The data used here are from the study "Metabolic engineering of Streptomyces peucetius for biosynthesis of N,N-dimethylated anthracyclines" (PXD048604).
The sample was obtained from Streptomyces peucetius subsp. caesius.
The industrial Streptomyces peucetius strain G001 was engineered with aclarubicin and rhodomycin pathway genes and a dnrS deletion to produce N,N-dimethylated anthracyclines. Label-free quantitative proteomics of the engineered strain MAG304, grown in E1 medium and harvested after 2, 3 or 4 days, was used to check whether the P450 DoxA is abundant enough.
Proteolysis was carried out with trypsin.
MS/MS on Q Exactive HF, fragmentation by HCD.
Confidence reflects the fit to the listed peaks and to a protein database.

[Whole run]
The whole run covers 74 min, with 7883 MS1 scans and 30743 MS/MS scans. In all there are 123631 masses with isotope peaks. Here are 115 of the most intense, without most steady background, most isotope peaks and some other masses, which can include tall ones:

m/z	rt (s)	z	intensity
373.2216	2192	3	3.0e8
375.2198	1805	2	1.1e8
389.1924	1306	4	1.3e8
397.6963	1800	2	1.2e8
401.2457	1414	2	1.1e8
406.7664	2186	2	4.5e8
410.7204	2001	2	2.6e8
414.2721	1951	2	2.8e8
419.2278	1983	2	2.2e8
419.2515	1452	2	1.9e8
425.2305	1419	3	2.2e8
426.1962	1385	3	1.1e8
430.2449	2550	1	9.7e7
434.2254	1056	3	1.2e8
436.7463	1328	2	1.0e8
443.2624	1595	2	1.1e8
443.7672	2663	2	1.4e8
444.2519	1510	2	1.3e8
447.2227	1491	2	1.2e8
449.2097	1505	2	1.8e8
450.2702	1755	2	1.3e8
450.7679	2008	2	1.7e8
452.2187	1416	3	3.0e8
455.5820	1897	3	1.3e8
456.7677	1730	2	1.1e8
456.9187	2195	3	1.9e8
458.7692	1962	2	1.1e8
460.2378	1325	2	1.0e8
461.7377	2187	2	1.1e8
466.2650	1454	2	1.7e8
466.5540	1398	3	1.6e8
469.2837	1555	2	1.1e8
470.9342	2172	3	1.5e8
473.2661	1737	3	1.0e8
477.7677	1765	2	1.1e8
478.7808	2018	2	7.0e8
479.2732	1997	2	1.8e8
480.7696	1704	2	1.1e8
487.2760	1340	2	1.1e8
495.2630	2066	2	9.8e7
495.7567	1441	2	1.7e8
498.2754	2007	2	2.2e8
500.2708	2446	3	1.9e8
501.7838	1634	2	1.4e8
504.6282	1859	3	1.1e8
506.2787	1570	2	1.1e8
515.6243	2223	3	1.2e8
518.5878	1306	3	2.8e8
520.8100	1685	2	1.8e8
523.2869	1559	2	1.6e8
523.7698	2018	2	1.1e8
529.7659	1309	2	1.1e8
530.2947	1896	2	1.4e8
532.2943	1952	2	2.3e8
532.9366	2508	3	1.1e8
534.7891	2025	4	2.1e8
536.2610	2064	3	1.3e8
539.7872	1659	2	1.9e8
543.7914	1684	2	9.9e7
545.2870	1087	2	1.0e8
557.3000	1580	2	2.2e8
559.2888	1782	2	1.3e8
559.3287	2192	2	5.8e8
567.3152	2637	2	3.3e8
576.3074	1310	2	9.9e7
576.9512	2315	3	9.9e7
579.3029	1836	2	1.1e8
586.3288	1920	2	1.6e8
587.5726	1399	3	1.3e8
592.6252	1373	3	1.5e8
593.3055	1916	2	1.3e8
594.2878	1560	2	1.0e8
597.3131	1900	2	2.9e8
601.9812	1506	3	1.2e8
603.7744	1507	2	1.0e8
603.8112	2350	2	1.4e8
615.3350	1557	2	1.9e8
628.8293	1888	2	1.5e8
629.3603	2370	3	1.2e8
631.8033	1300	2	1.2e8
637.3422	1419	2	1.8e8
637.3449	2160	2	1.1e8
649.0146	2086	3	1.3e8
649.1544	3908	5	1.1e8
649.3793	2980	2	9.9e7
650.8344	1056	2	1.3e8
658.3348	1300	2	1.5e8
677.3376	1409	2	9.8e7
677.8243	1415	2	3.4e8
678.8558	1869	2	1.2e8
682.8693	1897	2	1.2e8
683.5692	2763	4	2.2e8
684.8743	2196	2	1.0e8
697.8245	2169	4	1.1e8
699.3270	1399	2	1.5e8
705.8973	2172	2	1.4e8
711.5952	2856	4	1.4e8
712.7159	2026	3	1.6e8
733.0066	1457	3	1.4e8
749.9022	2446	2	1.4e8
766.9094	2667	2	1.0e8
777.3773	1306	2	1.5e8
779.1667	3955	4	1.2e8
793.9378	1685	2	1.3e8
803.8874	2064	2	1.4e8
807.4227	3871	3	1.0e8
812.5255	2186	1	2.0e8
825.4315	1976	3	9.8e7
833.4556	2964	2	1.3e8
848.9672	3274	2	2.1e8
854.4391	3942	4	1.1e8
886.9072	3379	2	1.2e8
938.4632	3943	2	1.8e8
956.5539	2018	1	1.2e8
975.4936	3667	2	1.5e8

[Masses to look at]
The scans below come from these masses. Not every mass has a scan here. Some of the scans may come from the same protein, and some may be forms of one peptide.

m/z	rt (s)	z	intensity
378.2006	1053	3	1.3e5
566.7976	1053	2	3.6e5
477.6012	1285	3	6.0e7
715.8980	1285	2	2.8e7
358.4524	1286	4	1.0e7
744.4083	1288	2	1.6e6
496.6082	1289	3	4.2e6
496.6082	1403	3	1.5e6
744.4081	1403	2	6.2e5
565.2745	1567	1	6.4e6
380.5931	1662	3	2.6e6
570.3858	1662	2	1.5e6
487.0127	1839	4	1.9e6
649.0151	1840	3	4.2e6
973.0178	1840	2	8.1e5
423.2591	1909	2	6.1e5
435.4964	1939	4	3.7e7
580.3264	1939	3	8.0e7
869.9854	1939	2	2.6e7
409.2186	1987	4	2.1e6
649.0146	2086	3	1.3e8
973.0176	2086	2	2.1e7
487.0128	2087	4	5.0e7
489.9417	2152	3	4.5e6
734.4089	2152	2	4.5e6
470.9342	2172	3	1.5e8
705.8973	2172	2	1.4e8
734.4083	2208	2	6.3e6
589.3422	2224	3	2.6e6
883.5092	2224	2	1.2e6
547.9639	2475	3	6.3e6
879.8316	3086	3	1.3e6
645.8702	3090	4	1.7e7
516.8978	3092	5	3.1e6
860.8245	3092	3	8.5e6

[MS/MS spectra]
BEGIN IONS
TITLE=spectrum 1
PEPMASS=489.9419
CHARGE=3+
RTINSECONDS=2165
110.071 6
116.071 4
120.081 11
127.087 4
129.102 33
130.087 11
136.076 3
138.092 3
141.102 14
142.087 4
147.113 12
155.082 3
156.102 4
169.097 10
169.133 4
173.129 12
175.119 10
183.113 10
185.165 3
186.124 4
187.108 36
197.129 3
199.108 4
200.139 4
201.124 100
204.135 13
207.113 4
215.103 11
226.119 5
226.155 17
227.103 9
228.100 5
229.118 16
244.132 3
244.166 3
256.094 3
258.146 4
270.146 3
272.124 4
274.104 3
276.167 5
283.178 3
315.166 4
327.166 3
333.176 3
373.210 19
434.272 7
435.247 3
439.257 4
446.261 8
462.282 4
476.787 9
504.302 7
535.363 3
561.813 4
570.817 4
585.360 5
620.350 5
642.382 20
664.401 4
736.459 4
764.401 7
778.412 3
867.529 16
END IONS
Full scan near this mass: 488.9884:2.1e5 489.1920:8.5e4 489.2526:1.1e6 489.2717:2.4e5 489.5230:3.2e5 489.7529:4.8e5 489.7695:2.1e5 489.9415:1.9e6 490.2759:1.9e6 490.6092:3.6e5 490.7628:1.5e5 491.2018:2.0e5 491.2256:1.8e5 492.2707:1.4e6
Sequence: DLVDGTPKPVLE(+57.02)K
Est. probability: 0.60
Not ruled out: DLVDGTPKPVLEK(+57.02), probability 0.15
Source protein: Large ribosomal subunit protein bL12 (rplL, A0ABY6I9Y2), if the peptide is right
Peaks accounted for under the best match: y1-H2O+ = 129.102, y1-NH3+ = 130.087, y1+ = 147.113, a2+ = 201.124, b2+ = 229.118, DGT-H2O internal = 256.094, VDG internal = 272.124, DGT internal = 274.104, y2-H2O+ = 315.166, y2+ = 333.176, y7++ = 434.272, y3+ = 446.261, y9-H2O++ = 504.302, PKPVL internal = 535.363, y10-H2O++ = 561.813, y10++ = 570.817, y11++ = 620.350, y5+ = 642.382, y7+ = 867.529

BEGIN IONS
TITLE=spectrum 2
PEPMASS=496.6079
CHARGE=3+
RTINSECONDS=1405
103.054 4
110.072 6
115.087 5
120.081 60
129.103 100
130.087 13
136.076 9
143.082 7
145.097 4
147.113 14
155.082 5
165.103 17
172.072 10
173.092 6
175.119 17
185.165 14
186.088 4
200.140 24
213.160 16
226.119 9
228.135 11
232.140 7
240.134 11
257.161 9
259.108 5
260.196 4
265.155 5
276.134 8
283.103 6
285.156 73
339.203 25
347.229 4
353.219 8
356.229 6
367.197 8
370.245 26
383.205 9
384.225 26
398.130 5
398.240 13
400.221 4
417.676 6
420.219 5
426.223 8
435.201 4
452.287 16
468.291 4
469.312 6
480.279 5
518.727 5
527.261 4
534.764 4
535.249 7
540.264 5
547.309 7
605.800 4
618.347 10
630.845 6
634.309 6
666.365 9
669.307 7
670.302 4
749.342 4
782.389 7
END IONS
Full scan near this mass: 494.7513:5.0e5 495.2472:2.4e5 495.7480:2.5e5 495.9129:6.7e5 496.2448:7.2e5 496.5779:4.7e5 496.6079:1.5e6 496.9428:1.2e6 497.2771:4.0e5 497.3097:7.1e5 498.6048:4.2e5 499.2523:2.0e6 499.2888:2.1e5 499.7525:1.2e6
Sequence: (+57.02)-VAKEAADKAAESLK
Est. probability: 0.85
Source protein: Large ribosomal subunit protein bL12 (rplL, A0ABY6I9Y2)
Peaks accounted for: a1+ = 129.103, y1-NH3+ = 130.087, y1+ = 147.113, a2+ = 200.140, b2+ = 228.135, y2+ = 260.196, y5-H2O++ = 265.155, b3-NH3+ = 339.203, y3+ = 347.229, b3+ = 356.229, AKEA internal = 400.221, y5+ = 547.309, y6+ = 618.347, y12++ = 630.845, y13++ = 666.365

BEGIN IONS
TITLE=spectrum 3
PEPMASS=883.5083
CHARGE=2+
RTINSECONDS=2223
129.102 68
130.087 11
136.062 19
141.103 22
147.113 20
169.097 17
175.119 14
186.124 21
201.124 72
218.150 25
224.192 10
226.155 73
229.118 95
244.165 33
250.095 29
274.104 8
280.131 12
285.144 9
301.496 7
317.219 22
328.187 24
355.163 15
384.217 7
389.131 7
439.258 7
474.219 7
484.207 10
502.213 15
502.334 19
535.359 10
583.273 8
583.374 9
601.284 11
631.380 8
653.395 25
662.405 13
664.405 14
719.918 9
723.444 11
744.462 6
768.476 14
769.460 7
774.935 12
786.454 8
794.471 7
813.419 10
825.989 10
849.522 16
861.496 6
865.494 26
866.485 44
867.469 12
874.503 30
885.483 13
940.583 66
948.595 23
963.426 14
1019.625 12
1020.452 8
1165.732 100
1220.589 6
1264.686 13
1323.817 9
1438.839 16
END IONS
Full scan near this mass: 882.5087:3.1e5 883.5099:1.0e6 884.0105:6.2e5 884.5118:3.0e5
Sequence: DLVDGTPKPVLEK(+57.02)VAK
Est. probability: 0.90
Source protein: Large ribosomal subunit protein bL12 (rplL, A0ABY6I9Y2)
Peaks accounted for: y1-H2O+ = 129.102, y1-NH3+ = 130.087, y1+ = 147.113, a2+ = 201.124, y2+ = 218.150, PK internal = 226.155, b2+ = 229.118, DGT internal = 274.104, y3+ = 317.219, b3+ = 328.187, PVLE internal = 439.258, y4+ = 502.334, PKPVL internal = 535.359, b6-H2O+ = 583.273, y10++ = 583.374, b6+ = 601.284, y5+ = 631.380, y12-H2O++ = 653.395, y12++ = 662.405, PKPVLE internal = 664.405, y13++ = 719.918, PVLEK(+57.02)V internal = 723.444, y6+ = 744.462, y14++ = 769.460, b14++ = 774.935, y15++ = 825.989, precursor-H2O++ = 874.503, y8+ = 940.583, y10+ = 1165.732, b12+ = 1264.686, y13+ = 1438.839

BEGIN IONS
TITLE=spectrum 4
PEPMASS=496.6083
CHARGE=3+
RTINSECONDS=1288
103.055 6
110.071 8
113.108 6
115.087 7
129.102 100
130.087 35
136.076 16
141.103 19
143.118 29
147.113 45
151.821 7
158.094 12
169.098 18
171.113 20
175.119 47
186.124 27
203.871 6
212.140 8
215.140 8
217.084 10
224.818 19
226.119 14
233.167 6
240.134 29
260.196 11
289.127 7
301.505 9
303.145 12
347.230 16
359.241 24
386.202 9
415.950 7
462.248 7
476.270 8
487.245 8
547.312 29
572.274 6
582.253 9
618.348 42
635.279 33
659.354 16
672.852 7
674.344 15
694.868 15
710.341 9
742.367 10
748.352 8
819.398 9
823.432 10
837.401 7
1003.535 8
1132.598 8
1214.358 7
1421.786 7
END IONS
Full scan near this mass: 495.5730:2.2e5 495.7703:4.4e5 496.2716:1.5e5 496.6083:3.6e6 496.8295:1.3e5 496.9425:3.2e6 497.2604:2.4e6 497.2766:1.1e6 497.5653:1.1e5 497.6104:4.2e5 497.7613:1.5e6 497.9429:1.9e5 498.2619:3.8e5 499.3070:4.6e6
The same precursor as scan 2, but 2 min earlier. A modification may sit on another residue here, which would move the fragments between the two sites. Recurring here: that scan's y1+, y2+, y3+, y5+ and y6+.
Sequence: VAK(+57.02)EAADKAAESLK
Est. probability: 0.70
Source protein: Large ribosomal subunit protein bL12 (rplL, A0ABY6I9Y2), if the peptide is right
Peaks accounted for: y1-H2O+ = 129.102, y1-NH3+ = 130.087, a2+ = 143.118, y1+ = 147.113, b2+ = 171.113, y2+ = 260.196, y3+ = 347.230, AK(+57.02)E internal = 386.202, b9-H2O++ = 462.248, y4+ = 476.270, y5+ = 547.312, y6+ = 618.348, y12++ = 659.354, y13++ = 694.868, b7+ = 742.367, y10+ = 1003.535, y11+ = 1132.598

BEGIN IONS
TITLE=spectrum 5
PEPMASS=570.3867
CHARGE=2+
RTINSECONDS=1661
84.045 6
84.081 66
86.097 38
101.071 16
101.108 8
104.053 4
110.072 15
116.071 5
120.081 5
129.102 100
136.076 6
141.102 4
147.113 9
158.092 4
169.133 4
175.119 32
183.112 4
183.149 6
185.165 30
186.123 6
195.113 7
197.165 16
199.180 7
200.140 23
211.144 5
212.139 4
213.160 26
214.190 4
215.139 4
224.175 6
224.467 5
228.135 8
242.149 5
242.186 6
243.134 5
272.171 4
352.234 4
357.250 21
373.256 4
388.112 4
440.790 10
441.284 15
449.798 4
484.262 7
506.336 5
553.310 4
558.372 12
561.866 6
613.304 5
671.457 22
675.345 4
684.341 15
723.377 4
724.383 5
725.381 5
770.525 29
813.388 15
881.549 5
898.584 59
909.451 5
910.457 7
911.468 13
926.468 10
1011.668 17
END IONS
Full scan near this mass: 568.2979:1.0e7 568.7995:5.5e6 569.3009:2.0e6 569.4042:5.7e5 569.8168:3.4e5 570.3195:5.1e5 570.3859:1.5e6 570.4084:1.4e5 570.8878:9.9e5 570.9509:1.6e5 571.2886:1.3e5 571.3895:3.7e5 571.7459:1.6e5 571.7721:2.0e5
Sequence: KIQVIK(+57.02)VVR
Est. probability: 0.90
Source protein: Large ribosomal subunit protein bL12 (rplL, A0ABY6I9Y2)
Peaks accounted for: imm. Q-NH3 = 84.045, imm. K-NH3 = 84.081, imm. L/I = 86.097, imm. Q = 101.071, a1+ = 101.108, y1-NH3+ = 158.092, y1+ = 175.119, a2+ = 214.190, b2-H2O+ = 224.175, b2+ = 242.186, b3-H2O+ = 352.234, y3+ = 373.256, y7-NH3++ = 441.284, y7++ = 449.798, y8++ = 506.336, y4+ = 558.372, precursor-NH3++ = 561.866, y5+ = 671.457, y6+ = 770.525, y7+ = 898.584, y8+ = 1011.668

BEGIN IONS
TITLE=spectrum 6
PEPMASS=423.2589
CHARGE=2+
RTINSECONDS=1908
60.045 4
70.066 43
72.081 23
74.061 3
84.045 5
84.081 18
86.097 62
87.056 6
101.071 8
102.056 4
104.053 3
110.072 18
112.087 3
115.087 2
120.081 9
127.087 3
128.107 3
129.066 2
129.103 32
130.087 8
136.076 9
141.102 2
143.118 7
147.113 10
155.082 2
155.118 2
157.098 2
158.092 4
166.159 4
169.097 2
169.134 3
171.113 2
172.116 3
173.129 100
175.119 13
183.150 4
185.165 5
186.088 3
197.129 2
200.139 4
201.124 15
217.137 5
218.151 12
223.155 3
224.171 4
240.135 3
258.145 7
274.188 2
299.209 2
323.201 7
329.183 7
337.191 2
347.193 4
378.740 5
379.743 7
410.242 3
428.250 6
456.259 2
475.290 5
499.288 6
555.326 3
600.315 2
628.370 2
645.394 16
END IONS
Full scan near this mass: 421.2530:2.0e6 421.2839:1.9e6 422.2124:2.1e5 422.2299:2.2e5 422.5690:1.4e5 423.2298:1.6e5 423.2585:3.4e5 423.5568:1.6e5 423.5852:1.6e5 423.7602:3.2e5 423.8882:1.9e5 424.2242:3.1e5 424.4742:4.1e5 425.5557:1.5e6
Sequence: SLGLKEAK
Est. probability: 0.99
Source protein: Large ribosomal subunit protein bL12 (rplL, A0ABY6I9Y2)
Peaks accounted for: a1+ = 60.045, imm. E-H2O = 84.045, imm. K-NH3 = 84.081, imm. L/I = 86.097, imm. E = 102.056, y1-H2O+ = 129.103, y1-NH3+ = 130.087, LG-CO internal = 143.118, y1+ = 147.113, LG internal = 171.113, a2+ = 173.129, y2-H2O+ = 200.139, b2+ = 201.124, y2+ = 218.151, b3-H2O+ = 240.135, b3+ = 258.145, GLK internal = 299.209, y6++ = 323.201, y3-H2O+ = 329.183, y3+ = 347.193, y7++ = 379.743, GLKE internal = 428.250, y4+ = 475.290, b6+ = 628.370, y6+ = 645.394

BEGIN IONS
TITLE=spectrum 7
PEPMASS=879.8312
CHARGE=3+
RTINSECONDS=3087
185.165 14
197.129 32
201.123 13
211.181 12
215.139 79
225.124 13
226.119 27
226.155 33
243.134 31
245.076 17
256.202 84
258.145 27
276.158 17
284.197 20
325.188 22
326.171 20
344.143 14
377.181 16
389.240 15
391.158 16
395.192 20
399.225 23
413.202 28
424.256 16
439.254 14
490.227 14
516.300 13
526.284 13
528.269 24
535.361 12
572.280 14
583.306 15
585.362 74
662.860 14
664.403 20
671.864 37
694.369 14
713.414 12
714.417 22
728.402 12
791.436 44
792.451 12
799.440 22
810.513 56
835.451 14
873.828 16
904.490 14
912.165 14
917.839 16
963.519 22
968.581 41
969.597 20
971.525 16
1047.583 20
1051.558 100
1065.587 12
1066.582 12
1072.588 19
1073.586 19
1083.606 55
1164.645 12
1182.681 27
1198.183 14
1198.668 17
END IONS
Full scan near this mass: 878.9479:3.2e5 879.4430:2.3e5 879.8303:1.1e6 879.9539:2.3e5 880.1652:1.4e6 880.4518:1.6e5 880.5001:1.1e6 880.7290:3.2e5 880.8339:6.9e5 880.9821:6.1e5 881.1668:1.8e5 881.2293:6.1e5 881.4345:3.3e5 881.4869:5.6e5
Sequence: ELTSLGLK(+57.02)EAKDLVDGTPKPVLEK
Est. probability: 0.30
Not ruled out: ELTSLGLKEAK(+57.02)DLVDGTPKPVLEK, probability 0.30; ELTSLGLKE(+57.02)AKDLVDGTPKPVLEK, probability 0.05; ELTSLGLKEAKD(+57.02)LVDGTPKPVLEK, probability 0.05
Source protein: Large ribosomal subunit protein bL12 (rplL, A0ABY6I9Y2), if the peptide is right
Peaks accounted for under the best match: PV internal = 197.129, SL internal = 201.123, a2+ = 215.139, b2-H2O+ = 225.124, PK internal = 226.155, b2+ = 243.134, y2-H2O+ = 258.145, y2+ = 276.158, LGL internal = 284.197, b3-H2O+ = 326.171, y3+ = 389.240, b4-H2O+ = 413.202, TPKP internal = 424.256, PVLE internal = 439.254, b5-H2O+ = 526.284, PKPVL internal = 535.361, b6-H2O+ = 583.306, y5+ = 585.362, b12-H2O++ = 662.860, PKPVLE internal = 664.403, b12++ = 671.864, b7+ = 714.417, b13++ = 728.402, y7+ = 810.513, b15++ = 835.451, precursor-H2O+++ = 873.828, y9+ = 968.581, y19++ = 1047.583, y10-H2O+ = 1065.587, y10-NH3+ = 1066.582, y10+ = 1083.606, y11-H2O+ = 1164.645, y11+ = 1182.681, y22++ = 1198.183

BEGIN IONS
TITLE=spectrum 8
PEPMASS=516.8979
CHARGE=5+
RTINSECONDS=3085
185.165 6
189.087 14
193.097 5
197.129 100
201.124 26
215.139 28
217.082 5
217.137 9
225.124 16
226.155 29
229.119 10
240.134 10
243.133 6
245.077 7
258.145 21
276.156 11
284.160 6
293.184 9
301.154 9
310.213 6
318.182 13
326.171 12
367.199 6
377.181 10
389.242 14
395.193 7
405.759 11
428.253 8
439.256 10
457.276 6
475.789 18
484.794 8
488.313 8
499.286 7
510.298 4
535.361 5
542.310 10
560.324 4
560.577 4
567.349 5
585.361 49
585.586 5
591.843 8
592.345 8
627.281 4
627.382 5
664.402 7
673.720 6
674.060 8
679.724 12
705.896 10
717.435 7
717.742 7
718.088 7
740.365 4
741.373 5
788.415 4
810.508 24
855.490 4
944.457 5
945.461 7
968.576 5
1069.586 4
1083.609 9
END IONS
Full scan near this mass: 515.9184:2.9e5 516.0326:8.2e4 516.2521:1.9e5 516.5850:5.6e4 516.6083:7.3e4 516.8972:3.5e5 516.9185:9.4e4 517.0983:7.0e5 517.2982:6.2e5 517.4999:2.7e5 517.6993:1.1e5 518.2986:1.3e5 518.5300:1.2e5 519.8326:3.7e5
Sequence: ELTSLGLKEAKDLVDGTPKPVLEK
Est. probability: 0.90
Source protein: Large ribosomal subunit protein bL12 (rplL, A0ABY6I9Y2)
Peaks accounted for: TS internal = 189.087, PV internal = 197.129, SL internal = 201.124, a2+ = 215.139, b2-H2O+ = 225.124, PK internal = 226.155, DL internal = 229.119, b2+ = 243.133, y2-H2O+ = 258.145, y2+ = 276.156, y5++ = 293.184, PVL internal = 310.213, b3-H2O+ = 326.171, y3+ = 389.242, y7++ = 405.759, GLKE internal = 428.253, PVLE internal = 439.256, KEAK internal = 457.276, y9-H2O++ = 475.789, y9++ = 484.794, y4+ = 488.313, PKPVL internal = 535.361, y10++ = 542.310, y5-H2O+ = 567.349, y5+ = 585.361, y11++ = 591.843, y11++ isotope = 592.345, PKPVLE internal = 664.402, y19+++ = 679.724, y13++ = 705.896, y7+ = 810.508, y9+ = 968.576, y10+ = 1083.609

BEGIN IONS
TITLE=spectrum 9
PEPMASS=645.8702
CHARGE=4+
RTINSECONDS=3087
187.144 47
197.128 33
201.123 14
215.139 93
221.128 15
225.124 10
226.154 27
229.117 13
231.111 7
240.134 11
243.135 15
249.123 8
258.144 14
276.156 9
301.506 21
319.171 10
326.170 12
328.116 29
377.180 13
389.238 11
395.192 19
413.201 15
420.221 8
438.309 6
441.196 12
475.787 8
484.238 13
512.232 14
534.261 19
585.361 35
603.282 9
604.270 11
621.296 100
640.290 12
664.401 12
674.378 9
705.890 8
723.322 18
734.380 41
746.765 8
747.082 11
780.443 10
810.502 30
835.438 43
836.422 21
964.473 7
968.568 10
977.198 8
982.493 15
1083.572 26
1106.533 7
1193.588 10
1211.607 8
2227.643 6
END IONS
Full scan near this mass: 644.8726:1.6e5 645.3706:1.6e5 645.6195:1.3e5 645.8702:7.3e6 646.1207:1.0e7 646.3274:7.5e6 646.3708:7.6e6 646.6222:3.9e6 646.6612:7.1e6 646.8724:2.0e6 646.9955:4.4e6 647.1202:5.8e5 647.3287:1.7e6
Same neutral mass as scan 8, at another charge and at about the same time. Recurring here: scan 8's b2+, y2+, y3+, y5+, y7+, y9+ and y13++.
Sequence: ELTSLGLKEAKDLVDGTPKPVLEK
Est. probability: 0.90
Source protein: Large ribosomal subunit protein bL12 (rplL, A0ABY6I9Y2)
Peaks accounted for: a2+ = 215.139, b2-H2O+ = 225.124, b2+ = 243.135, y2-H2O+ = 258.144, y2+ = 276.156, b3-H2O+ = 326.170, y3+ = 389.238, b4-H2O+ = 413.201, y9-H2O++ = 475.787, y5+ = 585.361, PKPVLE internal = 664.401, y13++ = 705.890, y7+ = 810.502, b16++ = 835.438, y9+ = 968.568
Probably co-isolated: ITPDDLAGATFTISNTGSR/3 at m/z 646.33, with y3+ = 319.171, y4+ = 420.221, y5+ = 534.261, y6+ = 621.296, y7+ = 734.380, y9+ = 982.493

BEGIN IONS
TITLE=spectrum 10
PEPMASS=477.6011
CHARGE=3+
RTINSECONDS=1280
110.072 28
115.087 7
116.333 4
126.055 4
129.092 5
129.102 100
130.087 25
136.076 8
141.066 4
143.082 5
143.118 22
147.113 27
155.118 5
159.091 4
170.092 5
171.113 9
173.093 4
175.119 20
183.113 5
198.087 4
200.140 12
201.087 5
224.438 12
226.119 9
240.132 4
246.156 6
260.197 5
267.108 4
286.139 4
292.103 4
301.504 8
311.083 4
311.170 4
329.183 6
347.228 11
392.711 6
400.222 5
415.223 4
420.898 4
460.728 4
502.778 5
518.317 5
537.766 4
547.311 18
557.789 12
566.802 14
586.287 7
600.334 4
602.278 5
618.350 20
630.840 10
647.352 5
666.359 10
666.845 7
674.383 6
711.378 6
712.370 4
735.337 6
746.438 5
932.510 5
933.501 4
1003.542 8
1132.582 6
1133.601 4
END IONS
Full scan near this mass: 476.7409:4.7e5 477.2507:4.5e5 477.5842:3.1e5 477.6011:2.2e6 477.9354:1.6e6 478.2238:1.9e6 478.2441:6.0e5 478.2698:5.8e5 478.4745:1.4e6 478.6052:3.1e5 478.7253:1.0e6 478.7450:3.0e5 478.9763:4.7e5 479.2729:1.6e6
Compared with scan 2, the neutral mass is about 57.02 Da lighter. Recurring here: scan 2's y1+, y2+, y3+, y5+, y6+, y12++ and y13++. Shifted by that mass: scan 2's b2+ to 171.113.
Sequence: VAKEAADKAAESLK
Est. probability: 0.99
Source protein: Large ribosomal subunit protein bL12 (rplL, A0ABY6I9Y2)
Peaks accounted for: y1-H2O+ = 129.102, y1-NH3+ = 130.087, a2+ = 143.118, y1+ = 147.113, b2+ = 171.113, y2+ = 260.197, AKE-H2O internal = 311.170, AKE internal = 329.183, y3+ = 347.228, AKEA internal = 400.222, y12+++ = 420.898, y5+ = 547.311, y11-H2O++ = 557.789, y11++ = 566.802, y6-H2O+ = 600.334, y6+ = 618.350, y12++ = 630.840, y13++ = 666.359, y7+ = 746.438, y9+ = 932.510, y10+ = 1003.542, y11+ = 1132.582

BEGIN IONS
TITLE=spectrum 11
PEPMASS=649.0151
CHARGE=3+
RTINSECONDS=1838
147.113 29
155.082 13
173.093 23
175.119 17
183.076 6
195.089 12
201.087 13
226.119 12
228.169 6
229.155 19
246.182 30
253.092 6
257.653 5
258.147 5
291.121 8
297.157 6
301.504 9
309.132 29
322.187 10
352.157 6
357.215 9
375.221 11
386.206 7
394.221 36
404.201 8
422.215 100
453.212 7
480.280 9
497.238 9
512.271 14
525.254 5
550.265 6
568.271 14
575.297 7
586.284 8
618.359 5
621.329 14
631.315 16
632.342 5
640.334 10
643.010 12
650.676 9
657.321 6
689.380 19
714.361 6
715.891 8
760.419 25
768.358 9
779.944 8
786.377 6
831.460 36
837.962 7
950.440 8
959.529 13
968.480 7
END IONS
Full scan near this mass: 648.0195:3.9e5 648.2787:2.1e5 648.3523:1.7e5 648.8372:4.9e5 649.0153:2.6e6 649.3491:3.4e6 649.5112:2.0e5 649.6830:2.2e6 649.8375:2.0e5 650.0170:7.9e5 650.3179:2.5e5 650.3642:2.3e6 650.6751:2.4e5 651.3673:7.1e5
Sequence: EAADKAAESLKAAGASVEVK
Est. probability: 0.99
Source protein: Large ribosomal subunit protein bL12 (rplL, A0ABY6I9Y2)
Peaks accounted for: y1+ = 147.113, a2+ = 173.093, b2-H2O+ = 183.076, b2+ = 201.087, y2-H2O+ = 228.169, y2-NH3+ = 229.155, y2+ = 246.182, ASV internal = 258.147, y3-H2O+ = 357.215, y3+ = 375.221, AADK internal = 386.206, y10++ = 480.280, b5-H2O+ = 497.238, b6-H2O+ = 568.271, b6+ = 586.284, precursor-H2O+++ = 643.010, b7+ = 657.321, y7+ = 689.380, y15++ = 715.891, y8+ = 760.419, b8-H2O+ = 768.358, y16++ = 779.944, y9+ = 831.460

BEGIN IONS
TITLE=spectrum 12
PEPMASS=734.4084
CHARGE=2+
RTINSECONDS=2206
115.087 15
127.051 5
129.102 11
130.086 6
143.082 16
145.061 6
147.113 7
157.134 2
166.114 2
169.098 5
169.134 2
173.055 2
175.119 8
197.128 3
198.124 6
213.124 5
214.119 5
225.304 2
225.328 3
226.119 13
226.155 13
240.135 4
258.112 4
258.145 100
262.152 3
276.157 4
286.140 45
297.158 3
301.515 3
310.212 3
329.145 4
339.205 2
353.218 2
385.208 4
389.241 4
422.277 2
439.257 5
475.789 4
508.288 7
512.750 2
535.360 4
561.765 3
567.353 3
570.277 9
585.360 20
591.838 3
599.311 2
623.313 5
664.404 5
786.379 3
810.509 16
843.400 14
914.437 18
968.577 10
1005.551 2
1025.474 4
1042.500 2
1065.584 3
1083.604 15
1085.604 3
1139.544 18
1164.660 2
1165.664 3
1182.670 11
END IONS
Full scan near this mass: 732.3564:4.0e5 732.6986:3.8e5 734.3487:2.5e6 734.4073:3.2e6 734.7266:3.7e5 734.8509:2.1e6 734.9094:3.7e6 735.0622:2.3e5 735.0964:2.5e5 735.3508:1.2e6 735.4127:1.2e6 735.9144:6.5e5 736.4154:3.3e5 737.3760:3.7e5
Compared with scan 9, this peptide measures about 1112.65 Da lighter. The peaks in common include that scan's y2+, y3+, y5+, y7+ and y9+.
Sequence: (+57.02)-DLVDGTPKPVLEK
Est. probability: 0.80
Not ruled out: D(+57.02)LVDGTPKPVLEK, probability 0.10
Source protein: Large ribosomal subunit protein bL12 (rplL, A0ABY6I9Y2)
Peaks accounted for under the best match: y1-H2O+ = 129.102, y1-NH3+ = 130.086, a1+ = 145.061, y1+ = 147.113, PV-CO internal = 169.134, b1+ = 173.055, PV internal = 197.128, PK internal = 226.155, a2+ = 258.145, y2+ = 276.157, b2+ = 286.140, PVL internal = 310.212, b3+ = 385.208, y3+ = 389.241, PKPV internal = 422.277, PVLE internal = 439.257, y9-H2O++ = 475.789, PKPVL internal = 535.360, y5-H2O+ = 567.353, y5+ = 585.360, y11++ = 591.838, PKPVLE internal = 664.404, y7+ = 810.509, y9+ = 968.577, y10-H2O+ = 1065.584, y10+ = 1083.604, y11-H2O+ = 1164.660, y11-H2O+ isotope = 1165.664, y11+ = 1182.670

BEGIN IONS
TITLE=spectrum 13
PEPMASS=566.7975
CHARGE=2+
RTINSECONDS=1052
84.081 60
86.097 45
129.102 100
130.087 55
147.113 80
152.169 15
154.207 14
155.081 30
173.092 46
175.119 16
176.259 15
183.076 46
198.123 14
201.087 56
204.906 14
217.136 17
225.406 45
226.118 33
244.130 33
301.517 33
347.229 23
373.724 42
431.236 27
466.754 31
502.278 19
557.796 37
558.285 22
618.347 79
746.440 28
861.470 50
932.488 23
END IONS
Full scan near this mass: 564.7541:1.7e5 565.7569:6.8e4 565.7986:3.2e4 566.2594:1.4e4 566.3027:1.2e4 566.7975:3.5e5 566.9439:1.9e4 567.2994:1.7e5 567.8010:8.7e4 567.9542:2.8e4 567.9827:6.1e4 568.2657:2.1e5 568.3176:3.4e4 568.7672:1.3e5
Relative to scan 10, this peptide measures about 298.20 Da lighter. Shared peaks include scan 10's y1+, y3+, y6+ and y7+.
Sequence: EAADKAAESLK
Est. probability: 0.99
Source protein: Large ribosomal subunit protein bL12 (rplL, A0ABY6I9Y2)
Peaks accounted for: imm. K-NH3 = 84.081, imm. L/I = 86.097, y1-H2O+ = 129.102, y1-NH3+ = 130.087, y1+ = 147.113, a2+ = 173.092, b2-H2O+ = 183.076, b2+ = 201.087, a3+ = 244.130, y3+ = 347.229, y7++ = 373.724, y8++ = 431.236, y9++ = 466.754, y10++ = 502.278, precursor-H2O++ = 557.796, precursor-NH3++ = 558.285, y6+ = 618.347, y7+ = 746.440, y8+ = 861.470

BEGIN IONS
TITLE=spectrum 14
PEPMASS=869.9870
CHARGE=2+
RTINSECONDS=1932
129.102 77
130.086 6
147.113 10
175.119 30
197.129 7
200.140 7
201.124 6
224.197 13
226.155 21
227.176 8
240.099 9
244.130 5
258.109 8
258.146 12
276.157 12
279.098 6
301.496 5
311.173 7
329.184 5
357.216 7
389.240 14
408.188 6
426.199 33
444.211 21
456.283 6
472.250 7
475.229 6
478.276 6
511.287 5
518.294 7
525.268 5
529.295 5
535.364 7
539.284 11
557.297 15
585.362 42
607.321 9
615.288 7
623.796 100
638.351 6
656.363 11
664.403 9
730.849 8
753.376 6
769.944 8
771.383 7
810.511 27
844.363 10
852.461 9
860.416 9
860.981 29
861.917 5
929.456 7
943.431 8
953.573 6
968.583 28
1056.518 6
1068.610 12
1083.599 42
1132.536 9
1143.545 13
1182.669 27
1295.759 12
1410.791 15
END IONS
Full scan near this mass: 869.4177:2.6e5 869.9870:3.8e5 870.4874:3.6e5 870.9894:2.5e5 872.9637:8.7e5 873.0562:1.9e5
Compared with scan 9, the neutral mass is about 841.49 Da lighter. Recurring here: that scan's y2+, y3+, y5+, y7+ and y9+.
Sequence: EAKDLVDGTPKPVLEK
Est. probability: 0.99
Source protein: Large ribosomal subunit protein bL12 (rplL, A0ABY6I9Y2)
Peaks accounted for: y1-H2O+ = 129.102, y1-NH3+ = 130.086, y1+ = 147.113, PV internal = 197.129, AK internal = 200.140, PK internal = 226.155, KD internal = 244.130, y2-H2O+ = 258.146, y2+ = 276.157, b3-H2O+ = 311.173, b3+ = 329.184, KDL internal = 357.216, y3+ = 389.240, b4-H2O+ = 426.199, b4+ = 444.211, y8++ = 456.283, a5+ = 529.295, PKPVL internal = 535.364, b5-H2O+ = 539.284, b5+ = 557.297, y5+ = 585.362, b6-H2O+ = 638.351, b6+ = 656.363, PKPVLE internal = 664.403, b7-H2O+ = 753.376, y14++ = 769.944, b7+ = 771.383, y7+ = 810.511, precursor-H2O++ = 860.981, b9+ = 929.456, y9+ = 968.583, y10+ = 1083.599, y11+ = 1182.669, y12+ = 1295.759, y13+ = 1410.791
Probably co-isolated: EQVTHSLVYNYNDR/2 at m/z 869.41, with y1+ = 175.119, b2+ = 258.109, y6+ = 844.363, y7+ = 943.431, y8+ = 1056.518, y9+ = 1143.545

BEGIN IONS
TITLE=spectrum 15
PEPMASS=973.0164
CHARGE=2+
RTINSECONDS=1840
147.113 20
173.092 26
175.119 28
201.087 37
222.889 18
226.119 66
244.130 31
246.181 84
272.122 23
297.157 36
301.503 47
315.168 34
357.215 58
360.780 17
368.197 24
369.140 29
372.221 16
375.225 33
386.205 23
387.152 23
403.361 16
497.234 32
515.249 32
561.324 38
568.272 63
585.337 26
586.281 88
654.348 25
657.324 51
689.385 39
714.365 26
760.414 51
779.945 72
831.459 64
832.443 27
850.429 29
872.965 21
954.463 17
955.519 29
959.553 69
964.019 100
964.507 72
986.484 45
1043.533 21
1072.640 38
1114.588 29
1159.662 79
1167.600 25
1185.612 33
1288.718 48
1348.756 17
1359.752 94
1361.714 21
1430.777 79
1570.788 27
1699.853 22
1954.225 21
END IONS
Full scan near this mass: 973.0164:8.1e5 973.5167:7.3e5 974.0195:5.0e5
The same neutral mass as scan 11, at another charge and at about the same time. Recurring here: scan 11's b7+, y1+, y2+, y3+, y7+, y8+, y9+ and y16++.
Sequence: EAADKAAESLKAAGASVEVK
Est. probability: 0.99
Source protein: Large ribosomal subunit protein bL12 (rplL, A0ABY6I9Y2)
Peaks accounted for: y1+ = 147.113, a2+ = 173.092, b2+ = 201.087, a3+ = 244.130, y2+ = 246.181, b3+ = 272.122, ADK internal = 315.168, y3-H2O+ = 357.215, b4-H2O+ = 369.140, y3+ = 375.225, AADK internal = 386.205, b4+ = 387.152, b5-H2O+ = 497.234, b5+ = 515.249, y5+ = 561.324, b6-H2O+ = 568.272, b6+ = 586.281, b7+ = 657.324, y7+ = 689.385, y8+ = 760.414, y16++ = 779.945, y9+ = 831.459, b18++ = 850.429, y18++ = 872.965, y10+ = 959.553, precursor-H2O++ = 964.019, precursor-NH3++ = 964.507, b10+ = 986.484, y11+ = 1072.640, b11+ = 1114.588, y12+ = 1159.662, b12-H2O+ = 1167.600, b12+ = 1185.612, y13+ = 1288.718, y14+ = 1359.752, y15+ = 1430.777, b17+ = 1570.788, b18+ = 1699.853

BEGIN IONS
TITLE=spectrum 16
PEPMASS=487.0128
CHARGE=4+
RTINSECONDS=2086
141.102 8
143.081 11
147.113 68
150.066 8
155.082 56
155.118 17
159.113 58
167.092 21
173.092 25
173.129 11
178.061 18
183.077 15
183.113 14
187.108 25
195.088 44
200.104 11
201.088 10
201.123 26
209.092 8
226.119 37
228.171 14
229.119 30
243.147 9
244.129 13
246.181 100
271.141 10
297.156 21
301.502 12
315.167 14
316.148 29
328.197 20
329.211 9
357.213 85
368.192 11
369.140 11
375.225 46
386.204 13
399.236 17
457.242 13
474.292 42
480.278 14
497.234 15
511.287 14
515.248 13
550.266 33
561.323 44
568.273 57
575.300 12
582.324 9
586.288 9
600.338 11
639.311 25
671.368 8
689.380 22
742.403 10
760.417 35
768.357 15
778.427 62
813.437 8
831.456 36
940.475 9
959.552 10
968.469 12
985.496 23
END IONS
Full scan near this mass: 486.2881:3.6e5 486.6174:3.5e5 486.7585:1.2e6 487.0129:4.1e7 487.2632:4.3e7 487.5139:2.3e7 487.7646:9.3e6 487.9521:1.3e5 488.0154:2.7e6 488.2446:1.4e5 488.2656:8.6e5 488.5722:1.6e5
Same neutral mass as scan 11, in a different charge state, but 4 min later. The peaks in common include that scan's b6+, y1+, y2+, y3+, y7+, y8+, y9+ and y10++.
Sequence: EAADKAAESLKAAGASVEVK
Est. probability: 0.99
Source protein: Large ribosomal subunit protein bL12 (rplL, A0ABY6I9Y2)
Peaks accounted for: AA internal = 143.081, y1+ = 147.113, SV-CO internal = 159.113, a2+ = 173.092, SL-CO internal = 173.129, b2-H2O+ = 183.077, SL-H2O internal = 183.113, SV internal = 187.108, AAG internal = 200.104, b2+ = 201.088, SL internal = 201.123, y2-H2O+ = 228.171, VE internal = 229.119, a3+ = 244.129, y2+ = 246.181, AAGA internal = 271.141, ADK internal = 315.167, SVE internal = 316.148, KAAG internal = 328.197, y3-H2O+ = 357.213, b4-H2O+ = 369.140, y3+ = 375.225, AADK internal = 386.204, y4+ = 474.292, y10++ = 480.278, b5-H2O+ = 497.234, b5+ = 515.248, y5+ = 561.323, b6-H2O+ = 568.273, y18+++ = 582.324, b6+ = 586.288, b7-H2O+ = 639.311, y7-H2O+ = 671.368, y7+ = 689.380, y8-H2O+ = 742.403, y8+ = 760.417, b8-H2O+ = 768.357, y9-H2O+ = 813.437, y9+ = 831.456, y10+ = 959.552, b10-H2O+ = 968.469

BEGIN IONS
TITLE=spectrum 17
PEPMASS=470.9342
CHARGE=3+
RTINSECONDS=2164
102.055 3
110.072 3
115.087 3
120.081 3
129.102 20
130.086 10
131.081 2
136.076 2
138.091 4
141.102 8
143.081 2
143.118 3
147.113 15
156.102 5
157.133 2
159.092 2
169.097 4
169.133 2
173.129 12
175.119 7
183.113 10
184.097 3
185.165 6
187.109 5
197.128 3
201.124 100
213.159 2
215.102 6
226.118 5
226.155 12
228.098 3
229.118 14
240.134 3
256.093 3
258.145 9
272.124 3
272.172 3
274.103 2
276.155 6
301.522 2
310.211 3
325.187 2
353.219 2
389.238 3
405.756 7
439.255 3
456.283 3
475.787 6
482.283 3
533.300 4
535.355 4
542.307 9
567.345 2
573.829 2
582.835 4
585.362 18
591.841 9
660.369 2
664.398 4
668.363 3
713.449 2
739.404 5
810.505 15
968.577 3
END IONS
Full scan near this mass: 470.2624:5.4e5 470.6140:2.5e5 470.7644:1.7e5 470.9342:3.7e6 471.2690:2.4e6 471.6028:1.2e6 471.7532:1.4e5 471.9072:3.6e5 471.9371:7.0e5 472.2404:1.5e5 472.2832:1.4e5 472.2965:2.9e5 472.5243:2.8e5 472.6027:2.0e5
Relative to scan 14, the neutral mass is about 328.18 Da lighter. Recurring here: that scan's y1+, y2+, y3+, y5+, y7+, y8++ and y9+. Shifted by that mass: scan 14's b5+ to 229.118 (b2+ here).
Sequence: DLVDGTPKPVLEK
Est. probability: 0.99
Source protein: Large ribosomal subunit protein bL12 (rplL, A0ABY6I9Y2)
Peaks accounted for: imm. E = 102.055, y1-H2O+ = 129.102, y1-NH3+ = 130.086, y1+ = 147.113, PV-CO internal = 169.133, LV-CO internal = 185.165, VD-CO internal = 187.109, PV internal = 197.128, a2+ = 201.124, LV internal = 213.159, VD internal = 215.102, PK internal = 226.155, b2+ = 229.118, DGT-H2O internal = 256.093, y2-H2O+ = 258.145, VDG internal = 272.124, DGT internal = 274.103, y2+ = 276.155, PVL internal = 310.211, y3+ = 389.238, y7++ = 405.756, PVLE internal = 439.255, y8++ = 456.283, y9-H2O++ = 475.787, y10-H2O++ = 533.300, y10++ = 542.307, y5-H2O+ = 567.345, y11-H2O++ = 582.835, y5+ = 585.362, y11++ = 591.841, PKPVLE internal = 664.398, y6+ = 713.449, y7+ = 810.505, y9+ = 968.577

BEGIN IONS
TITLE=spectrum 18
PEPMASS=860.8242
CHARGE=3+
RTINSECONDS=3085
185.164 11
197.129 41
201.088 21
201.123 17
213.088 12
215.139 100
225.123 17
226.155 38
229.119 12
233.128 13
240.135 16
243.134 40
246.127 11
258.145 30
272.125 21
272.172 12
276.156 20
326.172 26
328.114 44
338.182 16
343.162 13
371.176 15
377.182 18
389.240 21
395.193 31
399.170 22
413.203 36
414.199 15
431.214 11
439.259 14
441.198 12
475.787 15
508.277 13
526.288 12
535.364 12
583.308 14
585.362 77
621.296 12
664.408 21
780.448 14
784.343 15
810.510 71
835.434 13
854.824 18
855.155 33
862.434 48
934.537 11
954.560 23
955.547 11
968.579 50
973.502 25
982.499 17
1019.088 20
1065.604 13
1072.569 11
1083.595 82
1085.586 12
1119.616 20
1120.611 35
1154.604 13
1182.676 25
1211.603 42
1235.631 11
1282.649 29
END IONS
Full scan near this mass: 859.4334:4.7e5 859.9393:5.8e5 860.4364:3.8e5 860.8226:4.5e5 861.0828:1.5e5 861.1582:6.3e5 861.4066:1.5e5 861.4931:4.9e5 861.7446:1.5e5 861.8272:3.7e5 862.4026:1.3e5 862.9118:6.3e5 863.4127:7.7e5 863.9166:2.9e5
Same neutral mass as scan 9, in a different charge state and at about the same time. Recurring here: scan 9's b2+, y2+, y3+, y5+, y7+ and y9+.
Sequence: ELTSLGLKEAKDLVDGTPKPVLEK
Est. probability: 0.90
Source protein: Large ribosomal subunit protein bL12 (rplL, A0ABY6I9Y2)
Peaks accounted for: PV internal = 197.129, EA internal = 201.088, SL internal = 201.123, a2+ = 215.139, b2-H2O+ = 225.123, PK internal = 226.155, DL internal = 229.119, b2+ = 243.134, y2-H2O+ = 258.145, VDG internal = 272.125, y2+ = 276.156, b3-H2O+ = 326.172, y3+ = 389.240, b4-H2O+ = 413.203, b4+ = 431.214, PVLE internal = 439.259, y9-H2O++ = 475.787, b5-H2O+ = 526.288, PKPVL internal = 535.364, b6-H2O+ = 583.308, y5+ = 585.362, PKPVLE internal = 664.408, y7+ = 810.510, precursor-H2O+++ = 854.824, precursor-NH3+++ = 855.155, y9+ = 968.579, y19++ = 1019.088, y10-H2O+ = 1065.604, y11+ = 1182.676

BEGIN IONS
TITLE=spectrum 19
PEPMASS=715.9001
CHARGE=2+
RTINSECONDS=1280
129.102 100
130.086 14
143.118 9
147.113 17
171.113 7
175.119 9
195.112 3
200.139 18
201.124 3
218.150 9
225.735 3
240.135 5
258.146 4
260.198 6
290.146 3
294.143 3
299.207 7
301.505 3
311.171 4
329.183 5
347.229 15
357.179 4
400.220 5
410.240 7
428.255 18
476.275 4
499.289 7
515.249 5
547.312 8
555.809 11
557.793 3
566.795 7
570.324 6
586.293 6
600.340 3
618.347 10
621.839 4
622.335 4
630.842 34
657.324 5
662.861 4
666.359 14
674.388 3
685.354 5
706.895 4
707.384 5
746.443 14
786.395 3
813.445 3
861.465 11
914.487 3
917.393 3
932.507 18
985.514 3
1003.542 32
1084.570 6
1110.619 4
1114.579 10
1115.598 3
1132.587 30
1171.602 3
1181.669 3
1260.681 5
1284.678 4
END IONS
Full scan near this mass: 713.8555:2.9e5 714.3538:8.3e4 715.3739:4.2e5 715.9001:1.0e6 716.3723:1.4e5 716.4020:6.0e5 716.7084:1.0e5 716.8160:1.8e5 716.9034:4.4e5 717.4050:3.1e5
Same neutral mass as scan 10, in a different charge state and at about the same time. Recurring here: scan 10's y6+, y7+, y9+, y10+, y11+, y11++, y12++ and y13++.
Sequence: VAKEAADKAAESLK
Est. probability: 0.99
Source protein: Large ribosomal subunit protein bL12 (rplL, A0ABY6I9Y2)
Peaks accounted for: y1-H2O+ = 129.102, y1-NH3+ = 130.086, a2+ = 143.118, y1+ = 147.113, b2+ = 171.113, AK internal = 200.139, SL internal = 201.124, KE-H2O internal = 240.135, KE internal = 258.146, y2+ = 260.198, b3+ = 299.207, AKE-H2O internal = 311.171, AKE internal = 329.183, y3+ = 347.229, AKEA internal = 400.220, b4-H2O+ = 410.240, b4+ = 428.255, y4+ = 476.275, b5+ = 499.289, y5+ = 547.312, y11-H2O++ = 557.793, y11++ = 566.795, b6+ = 570.324, b12++ = 586.293, y6-H2O+ = 600.340, y6+ = 618.347, y12-H2O++ = 621.839, y12-NH3++ = 622.335, y12++ = 630.842, y13++ = 666.359, b7+ = 685.354, precursor-H2O++ = 706.895, precursor-NH3++ = 707.384, y7+ = 746.443, b8+ = 813.445, y8+ = 861.465, y9-H2O+ = 914.487, y9+ = 932.507, y10+ = 1003.542, b11+ = 1084.570, y11-H2O+ = 1114.579, y11+ = 1132.587, b12+ = 1171.602, y12+ = 1260.681, b13+ = 1284.678

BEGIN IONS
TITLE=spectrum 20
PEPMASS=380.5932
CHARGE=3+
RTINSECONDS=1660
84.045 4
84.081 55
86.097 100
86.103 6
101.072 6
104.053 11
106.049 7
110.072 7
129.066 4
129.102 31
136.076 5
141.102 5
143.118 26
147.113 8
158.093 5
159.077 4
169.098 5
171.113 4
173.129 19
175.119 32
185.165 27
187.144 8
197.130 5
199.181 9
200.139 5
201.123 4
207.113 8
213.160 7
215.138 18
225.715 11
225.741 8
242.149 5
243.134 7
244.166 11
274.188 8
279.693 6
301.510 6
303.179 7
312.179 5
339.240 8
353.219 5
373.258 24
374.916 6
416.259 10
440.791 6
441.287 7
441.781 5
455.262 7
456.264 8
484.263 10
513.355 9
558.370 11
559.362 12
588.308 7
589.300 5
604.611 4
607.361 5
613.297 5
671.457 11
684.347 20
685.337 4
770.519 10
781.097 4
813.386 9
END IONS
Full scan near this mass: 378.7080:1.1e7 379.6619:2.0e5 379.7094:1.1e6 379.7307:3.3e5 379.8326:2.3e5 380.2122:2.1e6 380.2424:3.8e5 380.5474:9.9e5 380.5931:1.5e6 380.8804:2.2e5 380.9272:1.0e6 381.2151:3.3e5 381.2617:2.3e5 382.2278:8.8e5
Same neutral mass as scan 5, in a different charge state and at about the same time. Shared peaks include that scan's y1+, y3+, y4+, y5+ and y6+.
Sequence: KIQVIK(+57.02)VVR
Est. probability: 0.90
Source protein: Large ribosomal subunit protein bL12 (rplL, A0ABY6I9Y2)
Peaks accounted for: imm. Q-NH3 = 84.045, imm. K-NH3 = 84.081, imm. L/I = 86.097, imm. Q = 101.072, y1-NH3+ = 158.093, y1+ = 175.119, y2+ = 274.188, y4++ = 279.693, b3-NH3+ = 353.219, y3+ = 373.258, precursor-NH3+++ = 374.916, y7-NH3++ = 441.287, y4+ = 558.370, y5+ = 671.457, y6+ = 770.519

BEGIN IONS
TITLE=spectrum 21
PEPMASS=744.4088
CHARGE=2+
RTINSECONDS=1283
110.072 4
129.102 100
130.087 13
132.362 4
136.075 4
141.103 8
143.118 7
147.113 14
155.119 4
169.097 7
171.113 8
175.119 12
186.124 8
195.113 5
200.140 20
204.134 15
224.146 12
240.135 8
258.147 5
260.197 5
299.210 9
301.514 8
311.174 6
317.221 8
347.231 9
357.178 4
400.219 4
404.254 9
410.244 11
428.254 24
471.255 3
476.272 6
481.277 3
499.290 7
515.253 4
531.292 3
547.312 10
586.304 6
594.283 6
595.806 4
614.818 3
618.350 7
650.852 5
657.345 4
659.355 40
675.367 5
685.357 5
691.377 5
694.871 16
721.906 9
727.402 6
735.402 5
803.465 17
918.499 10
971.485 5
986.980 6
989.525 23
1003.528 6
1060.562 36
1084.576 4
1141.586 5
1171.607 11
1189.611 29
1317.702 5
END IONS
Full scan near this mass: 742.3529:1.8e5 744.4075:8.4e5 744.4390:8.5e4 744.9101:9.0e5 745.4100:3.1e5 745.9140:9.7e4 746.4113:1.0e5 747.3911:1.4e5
The same neutral mass as scan 2, at another charge, but 2 min earlier. A modification may sit on another residue here, which would move the fragments between the two sites. Recurring here: scan 2's y1+, y2+, y3+, y5+ and y6+.
Sequence: VAKEAADK(+57.02)AAESLK
Est. probability: 0.75
Source protein: Large ribosomal subunit protein bL12 (rplL, A0ABY6I9Y2), if the peptide is right
Peaks accounted for: y1-H2O+ = 129.102, y1-NH3+ = 130.087, a2+ = 143.118, y1+ = 147.113, b2+ = 171.113, AK internal = 200.140, KE-H2O internal = 240.135, KE internal = 258.147, y2+ = 260.197, b3+ = 299.210, y3+ = 347.231, AKEA internal = 400.219, b4-H2O+ = 410.244, b4+ = 428.254, b9++ = 471.255, y4+ = 476.272, b5-H2O+ = 481.277, b5+ = 499.290, y5+ = 547.312, y11-H2O++ = 586.304, b12++ = 614.818, y6+ = 618.350, y12-NH3++ = 650.852, y12++ = 659.355, b7+ = 685.357, y13++ = 694.871, precursor-H2O++ = 735.402, y7+ = 803.465, y8+ = 918.499, y9+ = 989.525, y10+ = 1060.562, b11+ = 1141.586, y11-H2O+ = 1171.607, y11+ = 1189.611, y12+ = 1317.702

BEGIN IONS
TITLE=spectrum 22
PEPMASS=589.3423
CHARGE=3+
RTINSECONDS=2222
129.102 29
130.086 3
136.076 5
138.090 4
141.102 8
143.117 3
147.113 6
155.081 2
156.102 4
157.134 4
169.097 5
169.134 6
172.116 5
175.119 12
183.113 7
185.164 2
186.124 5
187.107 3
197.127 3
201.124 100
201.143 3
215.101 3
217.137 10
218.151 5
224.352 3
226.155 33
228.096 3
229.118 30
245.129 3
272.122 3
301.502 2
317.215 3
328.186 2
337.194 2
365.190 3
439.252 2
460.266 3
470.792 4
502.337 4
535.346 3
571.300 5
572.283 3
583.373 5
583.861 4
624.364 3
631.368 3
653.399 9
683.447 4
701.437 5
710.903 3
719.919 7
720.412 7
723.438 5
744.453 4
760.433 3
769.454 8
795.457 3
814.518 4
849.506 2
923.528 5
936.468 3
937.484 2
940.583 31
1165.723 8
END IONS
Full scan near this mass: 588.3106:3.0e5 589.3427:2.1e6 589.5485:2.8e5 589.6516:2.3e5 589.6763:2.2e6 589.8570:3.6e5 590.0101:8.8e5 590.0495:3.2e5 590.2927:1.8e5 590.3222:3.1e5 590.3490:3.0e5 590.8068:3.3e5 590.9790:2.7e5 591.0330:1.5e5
The same neutral mass as scan 3, at another charge and at about the same time. Recurring here: that scan's y4+, y5+, y6+, y8+, y10+, y10++, y13++ and y14++.
Sequence: DLVDGTPKPVLEK(+57.02)VAK
Est. probability: 0.90
Source protein: Large ribosomal subunit protein bL12 (rplL, A0ABY6I9Y2)
Peaks accounted for: y1-H2O+ = 129.102, y1-NH3+ = 130.086, y1+ = 147.113, PV-CO internal = 169.134, VD-CO internal = 187.107, PV internal = 197.127, a2+ = 201.124, VD internal = 215.101, y2+ = 218.151, PK internal = 226.155, b2+ = 229.118, VDG internal = 272.122, y3+ = 317.215, b3+ = 328.186, PVLE internal = 439.252, y8++ = 470.792, y4+ = 502.337, y10++ = 583.373, y5+ = 631.368, y12-H2O++ = 653.399, y13-H2O++ = 710.903, y13++ = 719.919, PVLEK(+57.02)V internal = 723.438, y6+ = 744.453, y14-H2O++ = 760.433, y14++ = 769.454, y8+ = 940.583, y10+ = 1165.723

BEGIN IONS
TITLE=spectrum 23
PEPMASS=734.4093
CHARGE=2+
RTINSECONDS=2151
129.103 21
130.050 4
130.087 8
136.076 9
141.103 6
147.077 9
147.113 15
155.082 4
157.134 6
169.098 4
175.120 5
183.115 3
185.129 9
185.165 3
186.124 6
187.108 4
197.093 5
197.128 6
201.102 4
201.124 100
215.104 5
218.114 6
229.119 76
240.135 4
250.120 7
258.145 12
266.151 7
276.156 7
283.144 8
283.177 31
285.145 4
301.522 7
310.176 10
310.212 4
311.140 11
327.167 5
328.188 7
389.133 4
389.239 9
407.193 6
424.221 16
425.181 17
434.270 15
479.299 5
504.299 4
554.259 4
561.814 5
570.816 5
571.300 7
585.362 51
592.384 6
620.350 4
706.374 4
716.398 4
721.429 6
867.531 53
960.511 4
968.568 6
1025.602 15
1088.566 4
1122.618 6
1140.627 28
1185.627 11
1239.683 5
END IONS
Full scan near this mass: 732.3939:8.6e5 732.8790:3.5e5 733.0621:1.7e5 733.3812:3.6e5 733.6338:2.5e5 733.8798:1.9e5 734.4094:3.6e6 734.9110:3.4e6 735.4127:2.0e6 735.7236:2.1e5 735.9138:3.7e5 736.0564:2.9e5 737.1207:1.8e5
Relative to scan 17, this peptide measures about 57.02 Da heavier. The peaks in common include scan 17's b2+, y1+, y2+, y3+ and y5+. Shifted by that mass, divided by the ion's charge: scan 17's y7+ to 867.531, y7++ to 434.270, y9+ to 1025.602, y10++ to 570.816, y11++ to 620.350.
Sequence: DLVDGTPK(+57.02)PVLEK
Est. probability: 0.75
Source protein: Large ribosomal subunit protein bL12 (rplL, A0ABY6I9Y2), if the peptide is right
Peaks accounted for: y1-H2O+ = 129.103, y1-NH3+ = 130.087, y1+ = 147.113, VD-CO internal = 187.108, PV internal = 197.128, a2+ = 201.124, VD internal = 215.104, b2+ = 229.119, y2-H2O+ = 258.145, y2+ = 276.156, PK(+57.02) internal = 283.177, b3-H2O+ = 310.176, PVL internal = 310.212, b3+ = 328.188, y3+ = 389.239, y7++ = 434.270, PK(+57.02)PV internal = 479.299, y9-H2O++ = 504.299, y10-H2O++ = 561.814, y10++ = 570.816, y5+ = 585.362, PK(+57.02)PVL internal = 592.384, y11++ = 620.350, PK(+57.02)PVLE internal = 721.429, y7+ = 867.531, y8+ = 968.568, y9+ = 1025.602, y10-H2O+ = 1122.618, y10+ = 1140.627, y11+ = 1239.683

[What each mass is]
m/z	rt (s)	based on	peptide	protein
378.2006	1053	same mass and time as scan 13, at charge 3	EAADKAAESLK	rplL
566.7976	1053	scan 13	EAADKAAESLK	rplL
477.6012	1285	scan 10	VAKEAADKAAESLK	rplL
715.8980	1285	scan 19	VAKEAADKAAESLK	rplL
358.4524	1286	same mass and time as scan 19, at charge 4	VAKEAADKAAESLK	rplL
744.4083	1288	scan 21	VAKEAADK(+57.02)AAESLK (uncertain)	rplL, if the peptide is right
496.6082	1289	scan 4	VAK(+57.02)EAADKAAESLK (uncertain)	rplL, if the peptide is right
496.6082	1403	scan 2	(+57.02)-VAKEAADKAAESLK	rplL
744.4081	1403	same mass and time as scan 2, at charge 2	(+57.02)-VAKEAADKAAESLK	rplL
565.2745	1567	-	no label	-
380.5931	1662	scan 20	KIQVIK(+57.02)VVR	rplL
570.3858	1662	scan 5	KIQVIK(+57.02)VVR	rplL
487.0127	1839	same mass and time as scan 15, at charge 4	EAADKAAESLKAAGASVEVK	rplL
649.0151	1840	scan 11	EAADKAAESLKAAGASVEVK	rplL
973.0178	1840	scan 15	EAADKAAESLKAAGASVEVK	rplL
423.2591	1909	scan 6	SLGLKEAK	rplL
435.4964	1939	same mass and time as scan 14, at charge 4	EAKDLVDGTPKPVLEK	rplL
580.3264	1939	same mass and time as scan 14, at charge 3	EAKDLVDGTPKPVLEK	rplL
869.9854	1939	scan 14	EAKDLVDGTPKPVLEK	rplL
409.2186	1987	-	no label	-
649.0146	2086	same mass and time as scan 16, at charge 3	EAADKAAESLKAAGASVEVK	rplL
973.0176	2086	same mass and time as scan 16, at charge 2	EAADKAAESLKAAGASVEVK	rplL
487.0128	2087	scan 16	EAADKAAESLKAAGASVEVK	rplL
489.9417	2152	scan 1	DLVDGTPKPVLE(+57.02)K (uncertain)	rplL, if the peptide is right
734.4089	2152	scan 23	DLVDGTPK(+57.02)PVLEK (uncertain)	rplL, if the peptide is right
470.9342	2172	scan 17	DLVDGTPKPVLEK	rplL
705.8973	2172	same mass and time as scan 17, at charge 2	DLVDGTPKPVLEK	rplL
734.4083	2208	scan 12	(+57.02)-DLVDGTPKPVLEK (site uncertain)	rplL
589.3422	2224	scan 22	DLVDGTPKPVLEK(+57.02)VAK	rplL
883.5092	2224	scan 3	DLVDGTPKPVLEK(+57.02)VAK	rplL
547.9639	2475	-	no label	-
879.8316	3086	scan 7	ELTSLGLK(+57.02)EAKDLVDGTPKPVLEK (only a guess)	rplL, if the peptide is right
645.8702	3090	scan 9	ELTSLGLKEAKDLVDGTPKPVLEK	rplL
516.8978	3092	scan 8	ELTSLGLKEAKDLVDGTPKPVLEK	rplL
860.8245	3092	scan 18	ELTSLGLKEAKDLVDGTPKPVLEK	rplL

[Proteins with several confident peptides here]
- Scans 2, 3, 5, 6, 8, 9, 10, 11, 12, 13, 14, 15, 16, 17, 18, 19, 20 and 22: 9 peptides of Large ribosomal subunit protein bL12 (rplL, A0ABY6I9Y2). These scans cover residues 72-127 of its 127 residues. Scans 1, 4, 7, 21 and 23 may belong here too.